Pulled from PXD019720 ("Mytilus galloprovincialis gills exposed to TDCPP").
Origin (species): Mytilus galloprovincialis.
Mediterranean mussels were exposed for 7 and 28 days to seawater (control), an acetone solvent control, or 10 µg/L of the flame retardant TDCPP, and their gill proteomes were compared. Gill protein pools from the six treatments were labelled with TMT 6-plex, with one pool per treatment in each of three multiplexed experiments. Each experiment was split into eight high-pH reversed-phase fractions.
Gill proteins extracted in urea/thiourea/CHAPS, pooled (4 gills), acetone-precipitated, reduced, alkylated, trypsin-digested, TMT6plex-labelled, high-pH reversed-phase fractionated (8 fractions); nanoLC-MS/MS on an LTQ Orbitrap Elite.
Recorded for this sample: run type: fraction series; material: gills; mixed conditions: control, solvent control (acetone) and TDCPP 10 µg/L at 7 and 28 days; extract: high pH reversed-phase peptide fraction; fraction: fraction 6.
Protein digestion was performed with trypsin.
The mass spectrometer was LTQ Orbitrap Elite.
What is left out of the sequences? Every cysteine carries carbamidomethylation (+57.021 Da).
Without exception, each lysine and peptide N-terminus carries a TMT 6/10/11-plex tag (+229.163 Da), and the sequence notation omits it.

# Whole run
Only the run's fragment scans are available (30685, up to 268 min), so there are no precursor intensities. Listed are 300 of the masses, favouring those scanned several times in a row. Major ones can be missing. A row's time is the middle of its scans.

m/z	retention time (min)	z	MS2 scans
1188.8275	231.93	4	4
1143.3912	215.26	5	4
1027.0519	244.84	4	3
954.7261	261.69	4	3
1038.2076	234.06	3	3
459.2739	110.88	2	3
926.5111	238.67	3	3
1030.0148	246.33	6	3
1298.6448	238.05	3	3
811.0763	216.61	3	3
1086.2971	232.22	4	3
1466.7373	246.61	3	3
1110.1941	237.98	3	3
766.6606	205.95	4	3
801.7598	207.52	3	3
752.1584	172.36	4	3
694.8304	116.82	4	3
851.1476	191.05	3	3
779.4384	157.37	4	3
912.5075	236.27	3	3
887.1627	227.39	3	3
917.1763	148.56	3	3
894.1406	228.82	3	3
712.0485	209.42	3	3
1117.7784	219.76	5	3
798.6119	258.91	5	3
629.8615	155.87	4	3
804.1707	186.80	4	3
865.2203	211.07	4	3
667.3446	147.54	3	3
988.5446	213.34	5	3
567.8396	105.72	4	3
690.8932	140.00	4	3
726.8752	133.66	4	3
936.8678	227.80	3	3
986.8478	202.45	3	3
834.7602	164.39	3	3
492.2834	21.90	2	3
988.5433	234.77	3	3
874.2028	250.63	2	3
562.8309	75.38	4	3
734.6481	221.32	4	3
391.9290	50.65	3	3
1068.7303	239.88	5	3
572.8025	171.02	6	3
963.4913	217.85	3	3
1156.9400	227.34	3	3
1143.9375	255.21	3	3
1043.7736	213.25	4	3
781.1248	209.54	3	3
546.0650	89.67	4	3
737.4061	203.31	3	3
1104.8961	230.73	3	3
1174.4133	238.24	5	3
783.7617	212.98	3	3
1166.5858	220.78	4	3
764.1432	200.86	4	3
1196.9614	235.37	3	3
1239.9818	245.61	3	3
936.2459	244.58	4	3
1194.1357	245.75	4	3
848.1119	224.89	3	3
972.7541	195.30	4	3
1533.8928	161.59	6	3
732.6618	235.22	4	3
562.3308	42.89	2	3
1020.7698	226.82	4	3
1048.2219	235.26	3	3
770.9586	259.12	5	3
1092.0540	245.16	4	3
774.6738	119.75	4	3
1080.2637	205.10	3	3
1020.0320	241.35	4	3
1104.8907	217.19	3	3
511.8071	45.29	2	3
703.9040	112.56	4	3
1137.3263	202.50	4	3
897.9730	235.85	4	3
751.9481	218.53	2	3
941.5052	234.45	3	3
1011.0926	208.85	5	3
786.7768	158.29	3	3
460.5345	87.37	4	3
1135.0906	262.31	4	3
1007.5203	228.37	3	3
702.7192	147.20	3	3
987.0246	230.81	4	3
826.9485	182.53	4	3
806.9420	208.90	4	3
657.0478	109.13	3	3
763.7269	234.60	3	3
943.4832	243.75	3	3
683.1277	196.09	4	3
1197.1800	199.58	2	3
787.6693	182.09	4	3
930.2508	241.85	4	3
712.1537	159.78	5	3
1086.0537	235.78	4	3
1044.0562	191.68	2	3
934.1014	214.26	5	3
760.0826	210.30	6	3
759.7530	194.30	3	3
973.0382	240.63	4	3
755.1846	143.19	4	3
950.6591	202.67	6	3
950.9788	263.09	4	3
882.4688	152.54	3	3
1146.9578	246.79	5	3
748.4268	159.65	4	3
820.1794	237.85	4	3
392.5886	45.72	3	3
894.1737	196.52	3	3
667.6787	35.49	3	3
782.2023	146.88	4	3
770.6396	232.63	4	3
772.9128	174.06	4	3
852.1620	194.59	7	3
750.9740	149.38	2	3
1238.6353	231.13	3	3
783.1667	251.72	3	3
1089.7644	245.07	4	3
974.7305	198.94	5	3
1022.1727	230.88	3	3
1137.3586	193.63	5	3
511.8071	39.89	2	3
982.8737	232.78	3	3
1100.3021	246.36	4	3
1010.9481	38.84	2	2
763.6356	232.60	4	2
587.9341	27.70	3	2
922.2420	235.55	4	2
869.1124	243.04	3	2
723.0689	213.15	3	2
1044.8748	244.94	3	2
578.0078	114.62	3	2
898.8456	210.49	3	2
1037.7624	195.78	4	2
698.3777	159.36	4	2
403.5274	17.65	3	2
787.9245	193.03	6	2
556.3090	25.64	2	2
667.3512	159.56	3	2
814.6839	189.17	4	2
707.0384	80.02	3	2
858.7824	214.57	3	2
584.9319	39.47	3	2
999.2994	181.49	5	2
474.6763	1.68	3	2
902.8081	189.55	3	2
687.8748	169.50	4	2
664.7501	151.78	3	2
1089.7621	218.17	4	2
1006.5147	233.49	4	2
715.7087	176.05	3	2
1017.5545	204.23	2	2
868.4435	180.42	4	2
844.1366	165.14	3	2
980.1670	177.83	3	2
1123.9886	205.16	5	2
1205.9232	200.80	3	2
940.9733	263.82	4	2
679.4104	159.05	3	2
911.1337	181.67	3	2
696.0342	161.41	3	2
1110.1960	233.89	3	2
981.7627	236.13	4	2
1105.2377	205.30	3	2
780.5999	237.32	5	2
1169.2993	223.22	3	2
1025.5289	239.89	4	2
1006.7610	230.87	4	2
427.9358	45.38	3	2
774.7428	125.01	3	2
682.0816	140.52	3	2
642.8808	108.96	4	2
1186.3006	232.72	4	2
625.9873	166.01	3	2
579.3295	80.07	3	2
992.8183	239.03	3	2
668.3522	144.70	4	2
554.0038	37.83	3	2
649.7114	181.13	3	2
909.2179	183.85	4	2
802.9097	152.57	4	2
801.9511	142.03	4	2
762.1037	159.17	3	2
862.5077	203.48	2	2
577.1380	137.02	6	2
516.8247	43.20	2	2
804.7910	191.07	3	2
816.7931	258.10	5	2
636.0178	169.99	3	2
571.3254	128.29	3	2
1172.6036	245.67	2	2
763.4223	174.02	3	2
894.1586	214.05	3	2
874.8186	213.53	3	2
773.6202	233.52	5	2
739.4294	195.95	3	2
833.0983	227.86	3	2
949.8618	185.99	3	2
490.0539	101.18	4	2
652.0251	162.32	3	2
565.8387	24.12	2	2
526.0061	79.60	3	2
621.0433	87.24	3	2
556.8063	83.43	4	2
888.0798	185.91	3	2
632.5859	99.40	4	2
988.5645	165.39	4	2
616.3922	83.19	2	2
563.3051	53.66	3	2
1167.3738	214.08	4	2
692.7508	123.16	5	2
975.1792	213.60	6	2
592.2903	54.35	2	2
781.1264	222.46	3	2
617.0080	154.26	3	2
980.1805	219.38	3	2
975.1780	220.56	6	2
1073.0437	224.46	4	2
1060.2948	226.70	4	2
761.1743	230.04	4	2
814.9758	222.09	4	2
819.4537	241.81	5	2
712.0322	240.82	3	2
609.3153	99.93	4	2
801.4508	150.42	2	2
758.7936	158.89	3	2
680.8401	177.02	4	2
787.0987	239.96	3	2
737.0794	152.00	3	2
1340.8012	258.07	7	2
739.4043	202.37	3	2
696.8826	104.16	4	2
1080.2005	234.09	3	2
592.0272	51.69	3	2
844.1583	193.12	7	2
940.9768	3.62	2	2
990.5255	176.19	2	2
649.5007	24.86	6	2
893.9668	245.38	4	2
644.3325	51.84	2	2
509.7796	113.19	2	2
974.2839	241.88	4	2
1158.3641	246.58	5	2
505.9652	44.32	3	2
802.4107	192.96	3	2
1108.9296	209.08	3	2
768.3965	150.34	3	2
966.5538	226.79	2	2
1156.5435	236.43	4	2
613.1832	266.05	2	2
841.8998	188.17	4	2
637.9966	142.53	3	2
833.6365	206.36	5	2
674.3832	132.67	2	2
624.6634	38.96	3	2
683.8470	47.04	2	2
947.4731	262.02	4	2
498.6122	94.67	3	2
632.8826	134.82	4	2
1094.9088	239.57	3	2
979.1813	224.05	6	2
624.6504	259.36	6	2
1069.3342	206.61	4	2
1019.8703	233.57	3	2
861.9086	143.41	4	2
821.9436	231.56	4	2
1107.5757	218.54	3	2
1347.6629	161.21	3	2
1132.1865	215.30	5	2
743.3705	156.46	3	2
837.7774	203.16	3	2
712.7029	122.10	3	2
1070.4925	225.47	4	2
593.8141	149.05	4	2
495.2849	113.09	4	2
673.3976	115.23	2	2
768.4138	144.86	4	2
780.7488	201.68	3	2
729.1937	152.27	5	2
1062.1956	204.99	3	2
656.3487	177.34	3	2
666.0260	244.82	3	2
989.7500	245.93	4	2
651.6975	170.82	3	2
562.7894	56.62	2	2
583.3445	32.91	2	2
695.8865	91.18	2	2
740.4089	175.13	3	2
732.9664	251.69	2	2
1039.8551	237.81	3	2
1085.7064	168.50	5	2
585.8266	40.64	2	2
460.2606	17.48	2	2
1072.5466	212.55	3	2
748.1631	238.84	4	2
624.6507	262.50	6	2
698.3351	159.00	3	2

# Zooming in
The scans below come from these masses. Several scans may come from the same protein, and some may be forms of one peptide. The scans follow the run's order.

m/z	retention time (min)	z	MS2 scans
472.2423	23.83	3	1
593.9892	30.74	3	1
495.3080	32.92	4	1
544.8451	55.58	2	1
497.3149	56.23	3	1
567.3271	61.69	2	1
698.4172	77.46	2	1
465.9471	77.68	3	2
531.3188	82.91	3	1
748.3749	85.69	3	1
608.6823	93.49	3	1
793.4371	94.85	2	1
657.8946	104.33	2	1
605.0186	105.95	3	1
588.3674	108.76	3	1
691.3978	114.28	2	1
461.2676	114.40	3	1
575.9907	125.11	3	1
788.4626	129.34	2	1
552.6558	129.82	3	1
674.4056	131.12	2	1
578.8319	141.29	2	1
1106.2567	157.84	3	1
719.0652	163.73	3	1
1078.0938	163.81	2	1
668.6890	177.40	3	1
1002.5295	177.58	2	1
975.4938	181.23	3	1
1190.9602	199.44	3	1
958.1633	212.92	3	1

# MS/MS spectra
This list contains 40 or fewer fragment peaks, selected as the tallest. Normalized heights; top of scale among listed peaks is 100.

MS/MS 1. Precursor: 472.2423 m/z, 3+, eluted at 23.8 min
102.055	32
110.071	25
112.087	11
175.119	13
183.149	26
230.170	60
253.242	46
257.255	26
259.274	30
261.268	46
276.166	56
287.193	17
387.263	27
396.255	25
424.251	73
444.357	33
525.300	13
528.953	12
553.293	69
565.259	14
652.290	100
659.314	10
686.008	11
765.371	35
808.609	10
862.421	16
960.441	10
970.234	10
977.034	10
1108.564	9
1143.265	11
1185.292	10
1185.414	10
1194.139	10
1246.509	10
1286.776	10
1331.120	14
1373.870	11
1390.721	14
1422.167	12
Explained peaks:
m/z 175.119: y1
m/z 276.166: y2
m/z 565.259: y5
m/z 652.290: y6
m/z 765.371: y7
m/z 862.421: y8
m/z 287.193: b1
m/z 424.251: b2
m/z 553.293: b3
m/z 396.255: a2
m/z 525.300: a3
m/z 102.055: imm(E)
m/z 110.071: imm(H)
m/z 112.087: imm(R-NH3)
m/z 230.170: tag ion
Best match: GHEPISSSDTR, probability 0.99
Protein: Fibronectin type-III domain-containing protein (MGAL_10B017709, A0A8B6FJ16)

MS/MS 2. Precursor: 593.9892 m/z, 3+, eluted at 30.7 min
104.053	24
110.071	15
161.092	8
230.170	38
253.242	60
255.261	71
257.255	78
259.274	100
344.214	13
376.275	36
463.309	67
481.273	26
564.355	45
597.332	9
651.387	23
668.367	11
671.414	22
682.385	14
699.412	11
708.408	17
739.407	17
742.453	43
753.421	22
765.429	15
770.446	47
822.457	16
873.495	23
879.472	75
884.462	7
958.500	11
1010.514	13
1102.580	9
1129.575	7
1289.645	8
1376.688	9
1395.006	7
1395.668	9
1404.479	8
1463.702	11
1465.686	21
Explained peaks:
m/z 376.275: y1
m/z 463.309: y2
m/z 564.355: y3
m/z 651.387: y4
m/z 708.408: y5
m/z 765.429: y6
m/z 822.457: y7
m/z 879.472: y8
m/z 1010.514: y9
m/z 699.412: b6
m/z 770.446: b7
m/z 958.500: b9
m/z 1129.575: b12
m/z 682.385: b6-NH3
m/z 753.421: b7-NH3
m/z 884.462: b8-NH3
m/z 671.414: a6
m/z 742.453: a7
m/z 104.053: imm(M)
m/z 230.170: tag ion
Best match: GR(me)GGGAAMGGGGSTSK, probability 0.75 or anything else, probability 0.25
Protein: THO complex subunit 4 (MGAL_10B069846, A0A8B6CH34), if the peptide is right

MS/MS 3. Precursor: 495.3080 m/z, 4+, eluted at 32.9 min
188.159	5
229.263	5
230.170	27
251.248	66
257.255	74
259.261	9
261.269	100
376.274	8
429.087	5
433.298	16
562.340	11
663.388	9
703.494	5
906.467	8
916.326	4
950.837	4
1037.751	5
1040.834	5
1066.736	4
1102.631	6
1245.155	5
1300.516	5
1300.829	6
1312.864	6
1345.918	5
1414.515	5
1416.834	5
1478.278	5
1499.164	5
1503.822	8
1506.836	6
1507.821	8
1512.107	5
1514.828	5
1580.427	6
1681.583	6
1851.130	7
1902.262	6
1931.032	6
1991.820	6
Explained peaks:
m/z 376.274: y1
m/z 433.298: y2
m/z 562.340: y3
m/z 663.388: y4
m/z 906.467: y6
m/z 230.170: tag ion
Best match: KQKENTEGK, probability 0.90
Protein: CAAX prenyl protease (MGAL_10B018540, A0A8B6HNI8)

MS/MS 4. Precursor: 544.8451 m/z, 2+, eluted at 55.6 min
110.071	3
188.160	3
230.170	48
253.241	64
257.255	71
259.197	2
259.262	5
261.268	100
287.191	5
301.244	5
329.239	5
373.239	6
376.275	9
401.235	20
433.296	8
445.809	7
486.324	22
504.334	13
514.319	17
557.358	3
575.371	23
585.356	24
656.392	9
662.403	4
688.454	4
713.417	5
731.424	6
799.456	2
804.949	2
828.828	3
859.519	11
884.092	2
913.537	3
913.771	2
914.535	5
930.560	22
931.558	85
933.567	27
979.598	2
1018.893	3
Explained peaks:
m/z 376.275: y1
m/z 433.296: y2
m/z 504.334: y3
m/z 575.371: y4
m/z 688.454: y5
m/z 287.191: b1
m/z 401.235: b2
m/z 514.319: b3
m/z 585.356: b4
m/z 656.392: b5
m/z 713.417: b6
m/z 557.358: y4-H2O
m/z 259.197: a1
m/z 373.239: a2
m/z 486.324: a3
m/z 230.170: tag ion
Best match: GNIAAGK, probability 0.99
Protein: T-complex protein 1 subunit gamma (MGAL_10B045518, A0A8B6E7D7)

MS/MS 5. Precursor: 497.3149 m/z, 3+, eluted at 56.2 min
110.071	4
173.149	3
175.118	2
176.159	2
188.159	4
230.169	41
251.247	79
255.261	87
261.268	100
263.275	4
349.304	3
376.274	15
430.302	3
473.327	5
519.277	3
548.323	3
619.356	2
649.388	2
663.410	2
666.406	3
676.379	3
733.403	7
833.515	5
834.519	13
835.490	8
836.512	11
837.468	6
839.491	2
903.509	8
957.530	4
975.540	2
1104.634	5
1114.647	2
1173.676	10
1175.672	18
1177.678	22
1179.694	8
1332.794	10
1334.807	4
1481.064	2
Explained peaks:
m/z 376.274: y1
m/z 548.323: y3
m/z 619.356: y4
m/z 676.379: y5
m/z 733.403: y6
m/z 903.509: y8
m/z 1114.647: b8
m/z 230.169: tag ion
Best match: KGLGGAGDK, probability 0.90
Protein: Dynein axonemal intermediate chain 4 (MGAL_10B011448, A0A8B6H5P5)

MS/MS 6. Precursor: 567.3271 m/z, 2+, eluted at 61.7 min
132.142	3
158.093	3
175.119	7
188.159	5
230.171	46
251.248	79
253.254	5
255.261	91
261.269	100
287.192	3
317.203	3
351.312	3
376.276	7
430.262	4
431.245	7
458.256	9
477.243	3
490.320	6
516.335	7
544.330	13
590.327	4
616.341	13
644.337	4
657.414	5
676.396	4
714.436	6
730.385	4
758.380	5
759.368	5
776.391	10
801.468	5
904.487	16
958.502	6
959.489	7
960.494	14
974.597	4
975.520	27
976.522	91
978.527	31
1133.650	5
Explained peaks:
m/z 175.119: y1
m/z 477.243: y5
m/z 590.327: y6
m/z 317.203: b1
m/z 431.245: b2
m/z 544.330: b3
m/z 657.414: b4
m/z 714.436: b5
m/z 801.468: b6
m/z 158.093: y1-NH3
m/z 516.335: a3
m/z 1133.650: p
m/z 230.171: tag ion
Best match: SNLIGSASR, probability 0.90
Protein: Dynein axonemal intermediate chain 4 (MGAL_10B011448, A0A8B6H5P5)

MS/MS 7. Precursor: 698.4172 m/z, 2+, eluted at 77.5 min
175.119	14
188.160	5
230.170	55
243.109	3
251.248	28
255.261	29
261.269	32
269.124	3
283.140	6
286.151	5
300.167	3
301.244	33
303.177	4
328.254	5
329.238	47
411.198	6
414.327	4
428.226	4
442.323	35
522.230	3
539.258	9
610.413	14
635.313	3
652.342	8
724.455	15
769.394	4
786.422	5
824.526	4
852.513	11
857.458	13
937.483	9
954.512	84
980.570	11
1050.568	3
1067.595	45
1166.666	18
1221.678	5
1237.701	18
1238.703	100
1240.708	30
Explained peaks:
m/z 175.119: y1
m/z 303.177: y2
m/z 786.422: y6
m/z 857.458: y7
m/z 954.512: y8
m/z 1067.595: y9
m/z 329.238: b1
m/z 442.323: b2
m/z 610.413: b4
m/z 724.455: b5
m/z 852.513: b6
m/z 980.570: b7
m/z 286.151: y2-NH3
m/z 769.394: y6-NH3
m/z 937.483: y8-NH3
m/z 1050.568: y9-NH3
m/z 301.244: a1
m/z 414.327: a2
m/z 243.109: internal-NQ
m/z 283.140: internal-PAN
m/z 411.198: internal-PANQ
m/z 539.258: internal-PANQQ
m/z 652.342: internal-PANQQI
m/z 230.170: tag ion
Best match: VLPANQQIQR, probability 0.99
Protein: Uncharacterized protein (MGAL_10B016697, A0A8B6FPE6)

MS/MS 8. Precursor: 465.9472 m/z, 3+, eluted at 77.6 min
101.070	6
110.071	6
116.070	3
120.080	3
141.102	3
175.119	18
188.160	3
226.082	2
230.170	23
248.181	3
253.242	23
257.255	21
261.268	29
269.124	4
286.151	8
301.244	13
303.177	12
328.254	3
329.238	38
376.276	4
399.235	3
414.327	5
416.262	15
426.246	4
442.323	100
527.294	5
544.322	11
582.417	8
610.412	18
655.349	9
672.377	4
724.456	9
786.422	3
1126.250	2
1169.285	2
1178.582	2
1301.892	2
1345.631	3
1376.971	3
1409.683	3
The same neutral mass as scan 7, at another charge and at about the same time. Shared peaks include that scan's b1, b2, b4, b5, y1, y2 and y6.
Explained peaks:
m/z 175.119: y1
m/z 303.177: y2
m/z 416.262: y3
m/z 544.322: y4
m/z 672.377: y5
m/z 786.422: y6
m/z 329.238: b1
m/z 442.323: b2
m/z 610.412: b4
m/z 724.456: b5
m/z 286.151: y2-NH3
m/z 399.235: y3-NH3
m/z 527.294: y4-NH3
m/z 655.349: y5-NH3
m/z 301.244: a1
m/z 414.327: a2
m/z 582.417: a4
m/z 101.070: imm(Q)
m/z 230.170: tag ion
Best match: VLPANQQIQR, probability 0.99
Protein: Uncharacterized protein (MGAL_10B016697, A0A8B6FPE6)

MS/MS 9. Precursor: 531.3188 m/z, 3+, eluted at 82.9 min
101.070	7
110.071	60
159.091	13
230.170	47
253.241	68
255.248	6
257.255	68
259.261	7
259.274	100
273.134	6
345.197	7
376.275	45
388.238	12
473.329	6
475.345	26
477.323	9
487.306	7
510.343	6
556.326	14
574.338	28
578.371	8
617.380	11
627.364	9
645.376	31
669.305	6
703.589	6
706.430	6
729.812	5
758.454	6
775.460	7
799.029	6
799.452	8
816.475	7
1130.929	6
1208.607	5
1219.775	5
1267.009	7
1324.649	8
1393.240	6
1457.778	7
Explained peaks:
m/z 376.275: y1
m/z 477.323: y2
m/z 578.371: y3
m/z 706.430: y4
m/z 388.238: b2
m/z 487.306: b3
m/z 574.338: b4
m/z 645.376: b5
m/z 758.454: b6
m/z 816.475: y5-H2O
m/z 556.326: b4-H2O
m/z 627.364: b5-H2O
m/z 617.380: a5
m/z 101.070: imm(Q)
m/z 230.170: tag ion
Best match: ASVSAIQQTTK, probability 0.99
Protein: phosphoenolpyruvate mutase (MGAL_10B037203, A0A8B6HP01)

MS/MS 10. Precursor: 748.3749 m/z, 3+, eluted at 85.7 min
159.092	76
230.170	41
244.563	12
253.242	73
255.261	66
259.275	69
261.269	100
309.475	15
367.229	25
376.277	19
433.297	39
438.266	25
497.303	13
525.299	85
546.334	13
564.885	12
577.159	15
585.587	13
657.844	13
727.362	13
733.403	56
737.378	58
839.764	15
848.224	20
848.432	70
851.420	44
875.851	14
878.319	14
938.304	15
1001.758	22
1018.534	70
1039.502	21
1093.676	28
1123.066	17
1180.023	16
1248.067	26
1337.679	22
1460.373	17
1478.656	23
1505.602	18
Explained peaks:
m/z 376.277: y1
m/z 433.297: y2
m/z 733.403: y5
m/z 848.432: y6
m/z 1018.534: y8
m/z 367.229: b1
m/z 438.266: b2
m/z 525.299: b3
m/z 737.378: b5
m/z 851.420: b6
m/z 1039.502: b8
m/z 497.303: a3
m/z 159.092: imm(W)
m/z 230.170: tag ion
Best match: HASPDNTSWGIDGENGK, probability 0.99
Protein: T-complex protein 1 subunit gamma (MGAL_10B045518, A0A8B6E7D7)

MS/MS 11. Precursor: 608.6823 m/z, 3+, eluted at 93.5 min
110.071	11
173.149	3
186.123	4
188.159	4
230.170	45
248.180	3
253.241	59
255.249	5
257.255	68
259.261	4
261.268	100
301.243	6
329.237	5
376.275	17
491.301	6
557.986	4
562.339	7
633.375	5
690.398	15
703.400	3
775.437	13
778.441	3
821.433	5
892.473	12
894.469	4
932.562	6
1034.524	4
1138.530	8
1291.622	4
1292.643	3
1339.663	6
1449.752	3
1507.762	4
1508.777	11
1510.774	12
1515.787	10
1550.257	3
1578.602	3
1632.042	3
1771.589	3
Explained peaks:
m/z 376.275: y1
m/z 491.301: y2
m/z 562.339: y3
m/z 633.375: y4
m/z 690.398: y5
m/z 821.433: y6
m/z 892.473: y7
m/z 1138.530: y9
m/z 329.237: b1
m/z 932.562: b4
m/z 301.243: a1
m/z 230.170: tag ion
Best match: VKMDAMGAADK, probability 0.99
Protein: RRM domain-containing protein (MGAL_10B088761, A0A8B6H7K9)

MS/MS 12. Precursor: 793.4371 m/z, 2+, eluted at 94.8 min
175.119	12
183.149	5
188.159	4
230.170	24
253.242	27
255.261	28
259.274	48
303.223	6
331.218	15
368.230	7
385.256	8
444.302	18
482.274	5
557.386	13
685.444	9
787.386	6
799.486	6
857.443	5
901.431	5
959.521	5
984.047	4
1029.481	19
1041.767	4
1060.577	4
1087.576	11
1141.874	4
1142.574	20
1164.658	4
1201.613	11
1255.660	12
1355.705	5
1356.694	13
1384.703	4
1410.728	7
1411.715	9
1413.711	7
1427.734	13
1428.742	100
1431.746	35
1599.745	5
Explained peaks:
m/z 175.119: y1
m/z 385.256: y3
m/z 787.386: y7
m/z 901.431: y8
m/z 1029.481: y9
m/z 1142.574: y10
m/z 1255.660: y11
m/z 331.218: b1
m/z 444.302: b2
m/z 557.386: b3
m/z 685.444: b4
m/z 799.486: b5
m/z 959.521: b6
m/z 1087.576: b8
m/z 1201.613: b9
m/z 368.230: y3-NH3
m/z 482.274: y4-NH3
m/z 303.223: a1
m/z 230.170: tag ion
Best match: TLIQNCGANPIR, probability 0.99
Protein: T-complex protein 1 subunit gamma (MGAL_10B045518, A0A8B6E7D7)

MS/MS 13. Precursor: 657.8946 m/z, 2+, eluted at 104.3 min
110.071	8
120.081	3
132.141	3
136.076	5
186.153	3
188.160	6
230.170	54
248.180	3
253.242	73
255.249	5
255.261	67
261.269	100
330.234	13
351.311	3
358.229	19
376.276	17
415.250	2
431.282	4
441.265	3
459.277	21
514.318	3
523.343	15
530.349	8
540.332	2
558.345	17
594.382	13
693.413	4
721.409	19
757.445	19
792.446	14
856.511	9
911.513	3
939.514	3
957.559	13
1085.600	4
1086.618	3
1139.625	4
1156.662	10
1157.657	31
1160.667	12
Explained peaks:
m/z 376.276: y1
m/z 523.343: y2
m/z 594.382: y3
m/z 757.445: y4
m/z 856.511: y5
m/z 957.559: y6
m/z 358.229: b1
m/z 459.277: b2
m/z 558.345: b3
m/z 721.409: b4
m/z 792.446: b5
m/z 939.514: b6
m/z 441.265: b2-H2O
m/z 540.332: b3-H2O
m/z 330.234: a1
m/z 431.282: a2
m/z 530.349: a3
m/z 693.413: a4
m/z 911.513: a6
m/z 120.081: imm(F)
m/z 136.076: imm(Y)
m/z 230.170: tag ion
Best match: QTVYAFK, probability 0.99
Protein: Adenylyl cyclase-associated protein (MGAL_10B040903, A0A8B6D2D4)

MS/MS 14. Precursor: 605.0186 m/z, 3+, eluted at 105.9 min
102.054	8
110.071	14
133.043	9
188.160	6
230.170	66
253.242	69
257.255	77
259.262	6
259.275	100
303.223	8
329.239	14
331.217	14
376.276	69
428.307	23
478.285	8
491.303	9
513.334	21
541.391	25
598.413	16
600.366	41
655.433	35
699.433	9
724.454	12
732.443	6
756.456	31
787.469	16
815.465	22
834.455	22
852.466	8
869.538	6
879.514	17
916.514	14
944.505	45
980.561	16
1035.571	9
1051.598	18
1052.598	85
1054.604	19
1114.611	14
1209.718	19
Explained peaks:
m/z 376.276: y1
m/z 513.334: y2
m/z 600.366: y3
m/z 699.433: y4
m/z 756.456: y5
m/z 869.538: y6
m/z 329.239: b1
m/z 428.307: b2
m/z 541.391: b3
m/z 598.413: b4
m/z 655.433: b5
m/z 815.465: b6
m/z 944.505: b7
m/z 1114.611: b9
m/z 787.469: a6
m/z 916.514: a7
m/z 102.054: imm(E)
m/z 110.071: imm(H)
m/z 133.043: imm(C(cam))
m/z 230.170: tag ion
Best match: VVIGGCELGVSHK, probability 0.99
Protein: GH29D-like beta-sandwich domain-containing protein (AM593_09402, A0A3L5TQE9)

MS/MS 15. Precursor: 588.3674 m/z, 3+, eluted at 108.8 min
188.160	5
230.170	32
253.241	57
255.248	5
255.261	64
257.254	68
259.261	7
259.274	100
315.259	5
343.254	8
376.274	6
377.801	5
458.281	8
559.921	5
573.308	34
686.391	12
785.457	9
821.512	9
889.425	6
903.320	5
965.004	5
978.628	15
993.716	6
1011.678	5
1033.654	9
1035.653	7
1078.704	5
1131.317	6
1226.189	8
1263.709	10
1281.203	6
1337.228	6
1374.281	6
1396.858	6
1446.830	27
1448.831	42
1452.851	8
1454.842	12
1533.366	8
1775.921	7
Explained peaks:
m/z 376.274: y1
m/z 978.628: y5
m/z 343.254: b1
m/z 458.281: b2
m/z 573.308: b3
m/z 686.391: b4
m/z 785.457: b5
m/z 315.259: a1
m/z 230.170: tag ion
Best match: IDDIVSGTKK, probability 0.90
Protein: T-complex protein 1 subunit gamma (MGAL_10B045518, A0A8B6E7D7)

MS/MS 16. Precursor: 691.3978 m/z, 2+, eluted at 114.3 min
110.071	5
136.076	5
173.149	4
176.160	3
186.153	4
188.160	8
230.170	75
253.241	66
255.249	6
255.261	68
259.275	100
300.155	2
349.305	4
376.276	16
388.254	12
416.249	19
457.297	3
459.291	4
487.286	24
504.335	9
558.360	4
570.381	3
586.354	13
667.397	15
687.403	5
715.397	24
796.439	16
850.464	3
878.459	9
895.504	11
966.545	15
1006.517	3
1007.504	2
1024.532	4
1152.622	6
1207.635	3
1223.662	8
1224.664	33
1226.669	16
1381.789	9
Explained peaks:
m/z 376.276: y1
m/z 504.335: y2
m/z 667.397: y3
m/z 796.439: y4
m/z 895.504: y5
m/z 966.545: y6
m/z 416.249: b1
m/z 487.286: b2
m/z 586.354: b3
m/z 715.397: b4
m/z 878.459: b5
m/z 1006.517: b6
m/z 388.254: a1
m/z 459.291: a2
m/z 558.360: a3
m/z 687.403: a4
m/z 850.464: a5
m/z 1381.789: p
m/z 300.155: internal-AVE
m/z 136.076: imm(Y)
m/z 230.170: tag ion
Best match: WAVEYQK, probability 0.99
Protein: Adenylyl cyclase-associated protein (MGAL_10B040903, A0A8B6D2D4)

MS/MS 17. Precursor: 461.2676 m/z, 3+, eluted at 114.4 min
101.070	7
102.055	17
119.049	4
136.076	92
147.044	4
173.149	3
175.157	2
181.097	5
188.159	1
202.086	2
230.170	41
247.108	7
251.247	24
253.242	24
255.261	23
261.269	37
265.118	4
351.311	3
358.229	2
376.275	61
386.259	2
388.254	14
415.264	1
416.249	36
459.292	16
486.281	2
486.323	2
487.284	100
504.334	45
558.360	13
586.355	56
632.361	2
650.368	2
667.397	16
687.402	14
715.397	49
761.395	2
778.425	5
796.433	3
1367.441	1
Same neutral mass as scan 16, in a different charge state and at about the same time. Shared peaks include scan 16's b1, b2, b3, b4, y1, y2, y3 and y4.
Explained peaks:
m/z 376.275: y1
m/z 504.334: y2
m/z 667.397: y3
m/z 796.433: y4
m/z 416.249: b1
m/z 487.284: b2
m/z 586.355: b3
m/z 715.397: b4
m/z 486.323: y2-H2O
m/z 650.368: y3-NH3
m/z 778.425: y4-H2O
m/z 388.254: a1
m/z 459.292: a2
m/z 558.360: a3
m/z 687.402: a4
m/z 101.070: imm(Q)
m/z 102.055: imm(E)
m/z 136.076: imm(Y)
m/z 230.170: tag ion
Best match: WAVEYQK, probability 0.99
Protein: Adenylyl cyclase-associated protein (MGAL_10B040903, A0A8B6D2D4)

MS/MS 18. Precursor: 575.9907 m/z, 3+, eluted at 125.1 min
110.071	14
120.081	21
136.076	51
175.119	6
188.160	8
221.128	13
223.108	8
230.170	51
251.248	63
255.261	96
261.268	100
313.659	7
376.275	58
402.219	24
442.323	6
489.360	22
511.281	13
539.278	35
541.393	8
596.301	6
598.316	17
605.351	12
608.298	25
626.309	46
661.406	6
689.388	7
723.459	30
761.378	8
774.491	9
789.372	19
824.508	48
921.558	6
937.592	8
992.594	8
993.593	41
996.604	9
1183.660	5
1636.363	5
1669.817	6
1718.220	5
Explained peaks: none made
Best match: not identified

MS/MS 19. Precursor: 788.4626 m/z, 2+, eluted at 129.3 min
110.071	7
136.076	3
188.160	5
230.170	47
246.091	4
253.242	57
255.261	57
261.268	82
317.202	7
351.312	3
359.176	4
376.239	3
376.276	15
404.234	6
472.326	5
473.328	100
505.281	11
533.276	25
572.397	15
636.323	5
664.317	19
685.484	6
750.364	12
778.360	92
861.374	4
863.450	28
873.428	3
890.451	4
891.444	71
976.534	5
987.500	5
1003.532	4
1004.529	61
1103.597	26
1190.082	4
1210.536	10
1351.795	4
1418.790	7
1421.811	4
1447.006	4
Explained peaks:
m/z 376.276: y1
m/z 473.328: y2
m/z 572.397: y3
m/z 685.484: y4
m/z 317.202: b1
m/z 404.234: b2
m/z 533.276: b3
m/z 664.317: b4
m/z 778.360: b5
m/z 891.444: b6
m/z 1004.529: b7
m/z 1103.597: b8
m/z 873.428: b6-H2O
m/z 987.500: b7-NH3
m/z 376.239: a2
m/z 505.281: a3
m/z 636.323: a4
m/z 750.364: a5
m/z 863.450: a6
m/z 976.534: a7
m/z 246.091: internal-MN
m/z 359.176: internal-MNI
m/z 230.170: tag ion
Best match: SSEMNILVPK, probability 0.99
Protein: Adenylyl cyclase-associated protein (MGAL_10B040903, A0A8B6D2D4)

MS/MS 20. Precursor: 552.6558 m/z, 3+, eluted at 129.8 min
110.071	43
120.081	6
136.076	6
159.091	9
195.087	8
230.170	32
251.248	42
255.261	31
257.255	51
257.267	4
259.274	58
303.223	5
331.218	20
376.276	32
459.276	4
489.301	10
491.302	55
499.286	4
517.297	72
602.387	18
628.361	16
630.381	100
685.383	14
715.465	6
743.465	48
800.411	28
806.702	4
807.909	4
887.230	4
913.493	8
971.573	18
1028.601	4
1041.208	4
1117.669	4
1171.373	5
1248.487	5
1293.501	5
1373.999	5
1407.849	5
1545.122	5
Explained peaks:
m/z 376.276: y1
m/z 491.302: y2
m/z 628.361: y3
m/z 685.383: y4
m/z 800.411: y5
m/z 913.493: y6
m/z 331.218: b1
m/z 517.297: b2
m/z 630.381: b3
m/z 743.465: b4
m/z 971.573: b6
m/z 1028.601: b7
m/z 499.286: b2-H2O
m/z 303.223: a1
m/z 489.301: a2
m/z 602.387: a3
m/z 195.087: internal-GH
m/z 110.071: imm(H)
m/z 159.091: imm(W)
m/z 230.170: tag ion
Best match: TWLLIDGHDK, probability 0.99
Protein: Amine oxidase domain-containing protein (MGAL_10B039678, A0A8B6D2U0)

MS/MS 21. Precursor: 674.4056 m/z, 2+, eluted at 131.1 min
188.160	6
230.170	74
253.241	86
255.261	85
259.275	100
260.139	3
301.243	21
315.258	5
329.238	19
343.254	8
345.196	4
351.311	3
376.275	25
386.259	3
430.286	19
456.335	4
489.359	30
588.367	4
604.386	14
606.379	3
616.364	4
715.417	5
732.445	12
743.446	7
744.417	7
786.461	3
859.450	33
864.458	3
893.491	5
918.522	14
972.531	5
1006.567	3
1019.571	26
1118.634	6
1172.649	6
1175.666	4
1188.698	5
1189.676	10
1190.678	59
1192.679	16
Explained peaks:
m/z 376.275: y1
m/z 489.359: y2
m/z 604.386: y3
m/z 732.445: y4
m/z 918.522: y5
m/z 1019.571: y6
m/z 329.238: b1
m/z 430.286: b2
m/z 616.364: b3
m/z 744.417: b4
m/z 859.450: b5
m/z 972.531: b6
m/z 715.417: y4-NH3
m/z 301.243: a1
m/z 588.367: a3
m/z 230.170: tag ion
Best match: VTWQDLK, probability 0.99
Protein: RRM domain-containing protein (MGAL_10B088761, A0A8B6H7K9)

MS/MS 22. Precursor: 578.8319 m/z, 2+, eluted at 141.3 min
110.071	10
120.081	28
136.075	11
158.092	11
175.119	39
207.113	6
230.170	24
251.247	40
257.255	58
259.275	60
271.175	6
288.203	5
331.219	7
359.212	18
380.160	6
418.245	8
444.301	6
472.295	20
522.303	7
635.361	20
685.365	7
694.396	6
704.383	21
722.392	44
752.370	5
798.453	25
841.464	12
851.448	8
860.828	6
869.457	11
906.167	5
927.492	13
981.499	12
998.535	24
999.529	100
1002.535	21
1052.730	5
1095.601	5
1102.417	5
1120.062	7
Explained peaks:
m/z 175.119: y1
m/z 288.203: y2
m/z 522.303: y4
m/z 685.365: y5
m/z 798.453: y6
m/z 359.212: b1
m/z 472.295: b2
m/z 635.361: b3
m/z 722.392: b4
m/z 869.457: b5
m/z 158.092: y1-NH3
m/z 271.175: y2-NH3
m/z 418.245: y3-NH3
m/z 704.383: b4-H2O
m/z 851.448: b5-H2O
m/z 331.219: a1
m/z 444.301: a2
m/z 694.396: a4
m/z 841.464: a5
m/z 120.081: imm(F)
m/z 136.075: imm(Y)
m/z 230.170: tag ion
Best match: ELYSFLR, probability 0.99
Protein: Myosin VII (MGAL_10B076755, A0A8B6H951)

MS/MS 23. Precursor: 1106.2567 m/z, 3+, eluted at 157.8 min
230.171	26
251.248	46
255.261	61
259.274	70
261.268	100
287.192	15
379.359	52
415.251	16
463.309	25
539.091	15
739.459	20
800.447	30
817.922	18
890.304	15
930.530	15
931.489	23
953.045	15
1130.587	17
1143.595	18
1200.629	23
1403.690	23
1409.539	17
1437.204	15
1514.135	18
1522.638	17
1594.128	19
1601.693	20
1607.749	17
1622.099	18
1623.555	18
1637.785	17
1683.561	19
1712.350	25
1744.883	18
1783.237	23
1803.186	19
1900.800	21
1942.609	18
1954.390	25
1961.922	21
Explained peaks:
m/z 463.309: y2
m/z 739.459: y4
m/z 1200.629: y8
m/z 287.192: b1
m/z 415.251: b2
m/z 800.447: b6
m/z 931.489: b7
m/z 230.171: tag ion
Best match: GQVQGTMPTVSIDKTDGCMIYLSK, probability 0.90
Protein: Adenylyl cyclase-associated protein (MGAL_10B040903, A0A8B6D2D4)

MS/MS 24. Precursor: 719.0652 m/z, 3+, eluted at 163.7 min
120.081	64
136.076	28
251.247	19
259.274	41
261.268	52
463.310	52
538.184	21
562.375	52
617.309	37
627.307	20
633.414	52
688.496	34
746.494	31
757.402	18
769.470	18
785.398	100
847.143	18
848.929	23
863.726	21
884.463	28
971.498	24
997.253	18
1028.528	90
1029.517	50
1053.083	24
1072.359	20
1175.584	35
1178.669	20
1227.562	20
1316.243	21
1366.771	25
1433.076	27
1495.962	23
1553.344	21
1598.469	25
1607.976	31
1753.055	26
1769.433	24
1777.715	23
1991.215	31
Explained peaks:
m/z 463.310: y2
m/z 562.375: y3
m/z 633.414: y4
m/z 746.494: y5
m/z 617.309: b4
m/z 785.398: b6
m/z 884.463: b7
m/z 971.498: b8
m/z 1028.528: b9
m/z 1175.584: b10
m/z 757.402: a6
m/z 120.081: imm(F)
m/z 136.076: imm(Y)
Best match: ADNSPAVSGFYAIAVSK, probability 0.99
Protein: Uncharacterized protein (MGAL_10B068679, A0A8B6CG35)

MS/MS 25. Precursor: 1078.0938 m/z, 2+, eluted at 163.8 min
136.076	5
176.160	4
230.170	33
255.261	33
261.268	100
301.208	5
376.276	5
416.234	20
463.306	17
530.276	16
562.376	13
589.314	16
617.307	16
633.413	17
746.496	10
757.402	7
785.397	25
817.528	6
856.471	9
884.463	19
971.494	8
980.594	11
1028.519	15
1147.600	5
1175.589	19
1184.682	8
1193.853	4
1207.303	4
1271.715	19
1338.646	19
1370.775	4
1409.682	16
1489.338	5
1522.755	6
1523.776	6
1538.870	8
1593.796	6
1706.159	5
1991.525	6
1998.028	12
The same neutral mass as scan 24, in a different charge state and at about the same time. The peaks in common include that scan's b7, b8, b9, b10, y2, y3, y4 and y5.
Explained peaks:
m/z 376.276: y1
m/z 463.306: y2
m/z 562.376: y3
m/z 633.413: y4
m/z 746.496: y5
m/z 817.528: y6
m/z 980.594: y7
m/z 1184.682: y9
m/z 1271.715: y10
m/z 1370.775: y11
m/z 1538.870: y13
m/z 301.208: b1
m/z 416.234: b2
m/z 530.276: b3
m/z 617.307: b4
m/z 785.397: b6
m/z 884.463: b7
m/z 971.494: b8
m/z 1028.519: b9
m/z 1175.589: b10
m/z 1338.646: b11
m/z 1409.682: b12
m/z 1522.755: b13
m/z 1593.796: b14
m/z 589.314: a4
m/z 757.402: a6
m/z 856.471: a7
m/z 136.076: imm(Y)
m/z 230.170: tag ion
Best match: ADNSPAVSGFYAIAVSK, probability 0.99
Protein: Uncharacterized protein (MGAL_10B068679, A0A8B6CG35)

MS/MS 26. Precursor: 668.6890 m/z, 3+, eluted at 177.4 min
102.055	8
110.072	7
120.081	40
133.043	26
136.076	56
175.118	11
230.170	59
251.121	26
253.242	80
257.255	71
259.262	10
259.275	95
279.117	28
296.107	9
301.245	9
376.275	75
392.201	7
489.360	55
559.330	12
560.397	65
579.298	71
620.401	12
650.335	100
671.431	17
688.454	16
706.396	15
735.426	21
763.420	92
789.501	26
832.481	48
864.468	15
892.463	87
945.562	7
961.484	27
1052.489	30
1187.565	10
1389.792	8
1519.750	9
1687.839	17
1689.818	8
Explained peaks:
m/z 376.275: y1
m/z 489.360: y2
m/z 560.397: y3
m/z 688.454: y4
m/z 789.501: y5
m/z 579.298: b3
m/z 650.335: b4
m/z 763.420: b5
m/z 892.463: b6
m/z 1052.489: b7
m/z 671.431: y4-NH3
m/z 735.426: a5
m/z 864.468: a6
m/z 102.055: imm(E)
m/z 120.081: imm(F)
m/z 133.043: imm(C(cam))
m/z 136.076: imm(Y)
m/z 230.170: tag ion
Best match: FSDALECYTQALK, probability 0.99
Protein: Small glutamine-rich tetratricopeptide repeat-containing protein alpha (MGAL_10B065949, A0A8B6BW66)

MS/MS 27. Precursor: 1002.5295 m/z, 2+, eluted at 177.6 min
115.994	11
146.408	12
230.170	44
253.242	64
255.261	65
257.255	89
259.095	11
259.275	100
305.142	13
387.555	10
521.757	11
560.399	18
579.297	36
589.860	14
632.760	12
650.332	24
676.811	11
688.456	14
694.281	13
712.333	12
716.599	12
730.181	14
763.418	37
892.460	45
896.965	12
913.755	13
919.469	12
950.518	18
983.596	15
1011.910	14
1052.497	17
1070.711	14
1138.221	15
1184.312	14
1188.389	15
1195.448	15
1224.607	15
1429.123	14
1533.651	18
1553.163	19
Same neutral mass as scan 26, at another charge and at about the same time. Shared peaks include scan 26's b3, b4, b5, b6, b7, y3 and y4.
Explained peaks:
m/z 560.399: y3
m/z 688.456: y4
m/z 579.297: b3
m/z 650.332: b4
m/z 763.418: b5
m/z 892.460: b6
m/z 1052.497: b7
m/z 1224.607: y8-NH3
m/z 230.170: tag ion
Best match: FSDALECYTQALK, probability 0.99
Protein: Small glutamine-rich tetratricopeptide repeat-containing protein alpha (MGAL_10B065949, A0A8B6BW66)

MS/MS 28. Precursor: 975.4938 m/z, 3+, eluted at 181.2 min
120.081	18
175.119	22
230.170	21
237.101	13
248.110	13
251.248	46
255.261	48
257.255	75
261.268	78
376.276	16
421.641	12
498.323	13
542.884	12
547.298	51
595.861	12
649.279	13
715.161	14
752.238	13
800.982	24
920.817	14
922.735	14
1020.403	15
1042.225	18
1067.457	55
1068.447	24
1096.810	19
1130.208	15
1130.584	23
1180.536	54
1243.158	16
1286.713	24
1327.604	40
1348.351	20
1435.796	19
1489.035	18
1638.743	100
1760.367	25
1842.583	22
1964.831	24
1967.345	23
Explained peaks:
m/z 175.119: y1
m/z 547.298: y4
m/z 1067.457: y9
m/z 1180.536: y10
m/z 1327.604: y11
m/z 1638.743: y14
m/z 1286.713: b7
m/z 120.081: imm(F)
m/z 230.170: tag ion
Best match: VKWSPDDPDVFLSCSADWSVR, probability 0.90
Protein: Dynein axonemal intermediate chain 4 (MGAL_10B011448, A0A8B6H5P5)

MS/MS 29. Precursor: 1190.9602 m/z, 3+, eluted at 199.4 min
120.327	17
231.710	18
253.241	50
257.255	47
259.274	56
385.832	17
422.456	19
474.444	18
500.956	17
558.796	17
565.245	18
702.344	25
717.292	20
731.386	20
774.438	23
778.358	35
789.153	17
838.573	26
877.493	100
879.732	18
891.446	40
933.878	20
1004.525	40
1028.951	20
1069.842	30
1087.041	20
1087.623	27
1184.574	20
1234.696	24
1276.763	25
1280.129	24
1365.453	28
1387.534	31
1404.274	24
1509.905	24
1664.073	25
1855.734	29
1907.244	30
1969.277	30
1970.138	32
Against scan 19, this peptide measures about 1994.95 Da heavier. Recurring here: that scan's b5, b6 and b7.
Explained peaks:
m/z 877.493: y5
m/z 1087.623: y7
m/z 1234.696: y8
m/z 778.358: b5
m/z 891.446: b6
m/z 1004.525: b7
Best match: SSEMNILVPKDDGDFTEFPLPEQFK, probability 0.90
Protein: Adenylyl cyclase-associated protein (MGAL_10B040903, A0A8B6D2D4)

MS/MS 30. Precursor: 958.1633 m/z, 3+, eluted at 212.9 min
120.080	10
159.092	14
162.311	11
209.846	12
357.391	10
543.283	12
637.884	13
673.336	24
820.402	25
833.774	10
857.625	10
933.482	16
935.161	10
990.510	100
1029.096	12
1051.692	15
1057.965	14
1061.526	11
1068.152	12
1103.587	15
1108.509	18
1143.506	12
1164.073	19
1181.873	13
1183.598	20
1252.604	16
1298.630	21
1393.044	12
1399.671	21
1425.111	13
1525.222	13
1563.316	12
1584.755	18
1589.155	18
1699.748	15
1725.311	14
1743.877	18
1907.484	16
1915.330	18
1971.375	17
Explained peaks: none made
Best match: not identified

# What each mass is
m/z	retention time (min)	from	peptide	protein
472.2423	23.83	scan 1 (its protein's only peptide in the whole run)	GHEPISSSDTR	Fibronectin type-III domain-containing protein (A0A8B6FJ16) (rests on one peptide)
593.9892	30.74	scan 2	GR(me)GGGAAMGGGGSTSK (uncertain)	THO complex subunit 4 (A0A8B6CH34), if the peptide is right
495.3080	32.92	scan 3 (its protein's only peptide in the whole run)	KQKENTEGK	CAAX prenyl protease (A0A8B6HNI8) (rests on one peptide)
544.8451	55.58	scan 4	GNIAAGK	T-complex protein 1 subunit gamma (A0A8B6E7D7)
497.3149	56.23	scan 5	KGLGGAGDK	Dynein axonemal intermediate chain 4 (A0A8B6H5P5)
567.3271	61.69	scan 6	SNLIGSASR	Dynein axonemal intermediate chain 4 (A0A8B6H5P5)
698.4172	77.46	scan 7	VLPANQQIQR	Uncharacterized protein (A0A8B6FPE6)
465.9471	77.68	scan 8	VLPANQQIQR	Uncharacterized protein (A0A8B6FPE6)
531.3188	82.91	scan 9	ASVSAIQQTTK	phosphoenolpyruvate mutase (A0A8B6HP01)
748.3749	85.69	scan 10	HASPDNTSWGIDGENGK	T-complex protein 1 subunit gamma (A0A8B6E7D7)
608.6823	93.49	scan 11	VKMDAMGAADK	RRM domain-containing protein (A0A8B6H7K9)
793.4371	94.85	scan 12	TLIQNCGANPIR	T-complex protein 1 subunit gamma (A0A8B6E7D7)
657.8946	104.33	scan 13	QTVYAFK	Adenylyl cyclase-associated protein (A0A8B6D2D4)
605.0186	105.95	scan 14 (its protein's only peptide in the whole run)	VVIGGCELGVSHK	GH29D-like beta-sandwich domain-containing protein (A0A3L5TQE9) (rests on one peptide)
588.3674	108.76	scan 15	IDDIVSGTKK	T-complex protein 1 subunit gamma (A0A8B6E7D7)
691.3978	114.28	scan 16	WAVEYQK	Adenylyl cyclase-associated protein (A0A8B6D2D4)
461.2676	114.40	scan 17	WAVEYQK	Adenylyl cyclase-associated protein (A0A8B6D2D4)
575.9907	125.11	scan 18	unknown	-
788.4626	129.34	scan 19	SSEMNILVPK	Adenylyl cyclase-associated protein (A0A8B6D2D4)
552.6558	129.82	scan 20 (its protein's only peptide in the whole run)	TWLLIDGHDK	Amine oxidase domain-containing protein (A0A8B6D2U0) (rests on one peptide)
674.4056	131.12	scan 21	VTWQDLK	RRM domain-containing protein (A0A8B6H7K9)
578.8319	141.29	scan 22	ELYSFLR	Myosin VII (A0A8B6H951)
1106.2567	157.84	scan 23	GQVQGTMPTVSIDKTDGCMIYLSK	Adenylyl cyclase-associated protein (A0A8B6D2D4)
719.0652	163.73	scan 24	ADNSPAVSGFYAIAVSK	Uncharacterized protein (A0A8B6CG35)
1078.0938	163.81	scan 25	ADNSPAVSGFYAIAVSK	Uncharacterized protein (A0A8B6CG35)
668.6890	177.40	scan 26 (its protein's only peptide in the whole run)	FSDALECYTQALK	Small glutamine-rich tetratricopeptide repeat-containing protein alpha (A0A8B6BW66) (rests on one peptide)
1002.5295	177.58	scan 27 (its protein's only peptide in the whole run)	FSDALECYTQALK	Small glutamine-rich tetratricopeptide repeat-containing protein alpha (A0A8B6BW66) (rests on one peptide)
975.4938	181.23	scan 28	VKWSPDDPDVFLSCSADWSVR	Dynein axonemal intermediate chain 4 (A0A8B6H5P5)
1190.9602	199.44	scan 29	SSEMNILVPKDDGDFTEFPLPEQFK	Adenylyl cyclase-associated protein (A0A8B6D2D4)
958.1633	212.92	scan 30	unknown	-

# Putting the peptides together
- Scans 4, 10, 12 and 15: 4 peptides of T-complex protein 1 subunit gamma (MGAL_10B045518, A0A8B6E7D7). These scans cover residues 14-20, 440-451, 460-476 and 509-518 of its 540 residues.
- Scans 5, 6 and 28: 3 peptides of Dynein axonemal intermediate chain 4 (MGAL_10B011448, A0A8B6H5P5). These scans cover residues 48-65 and 657-677 of its 756 residues.
- Scans 11 and 21: 2 peptides of RRM domain-containing protein (MGAL_10B088761, A0A8B6H7K9). These scans cover residues 271-281 and 515-521 of its 624 residues.
- Scans 13, 16, 17, 19, 23 and 29: 5 peptides of Adenylyl cyclase-associated protein (MGAL_10B040903, A0A8B6D2D4). These scans cover residues 243-249, 263-269, 313-336 and 348-372 of its 388 residues.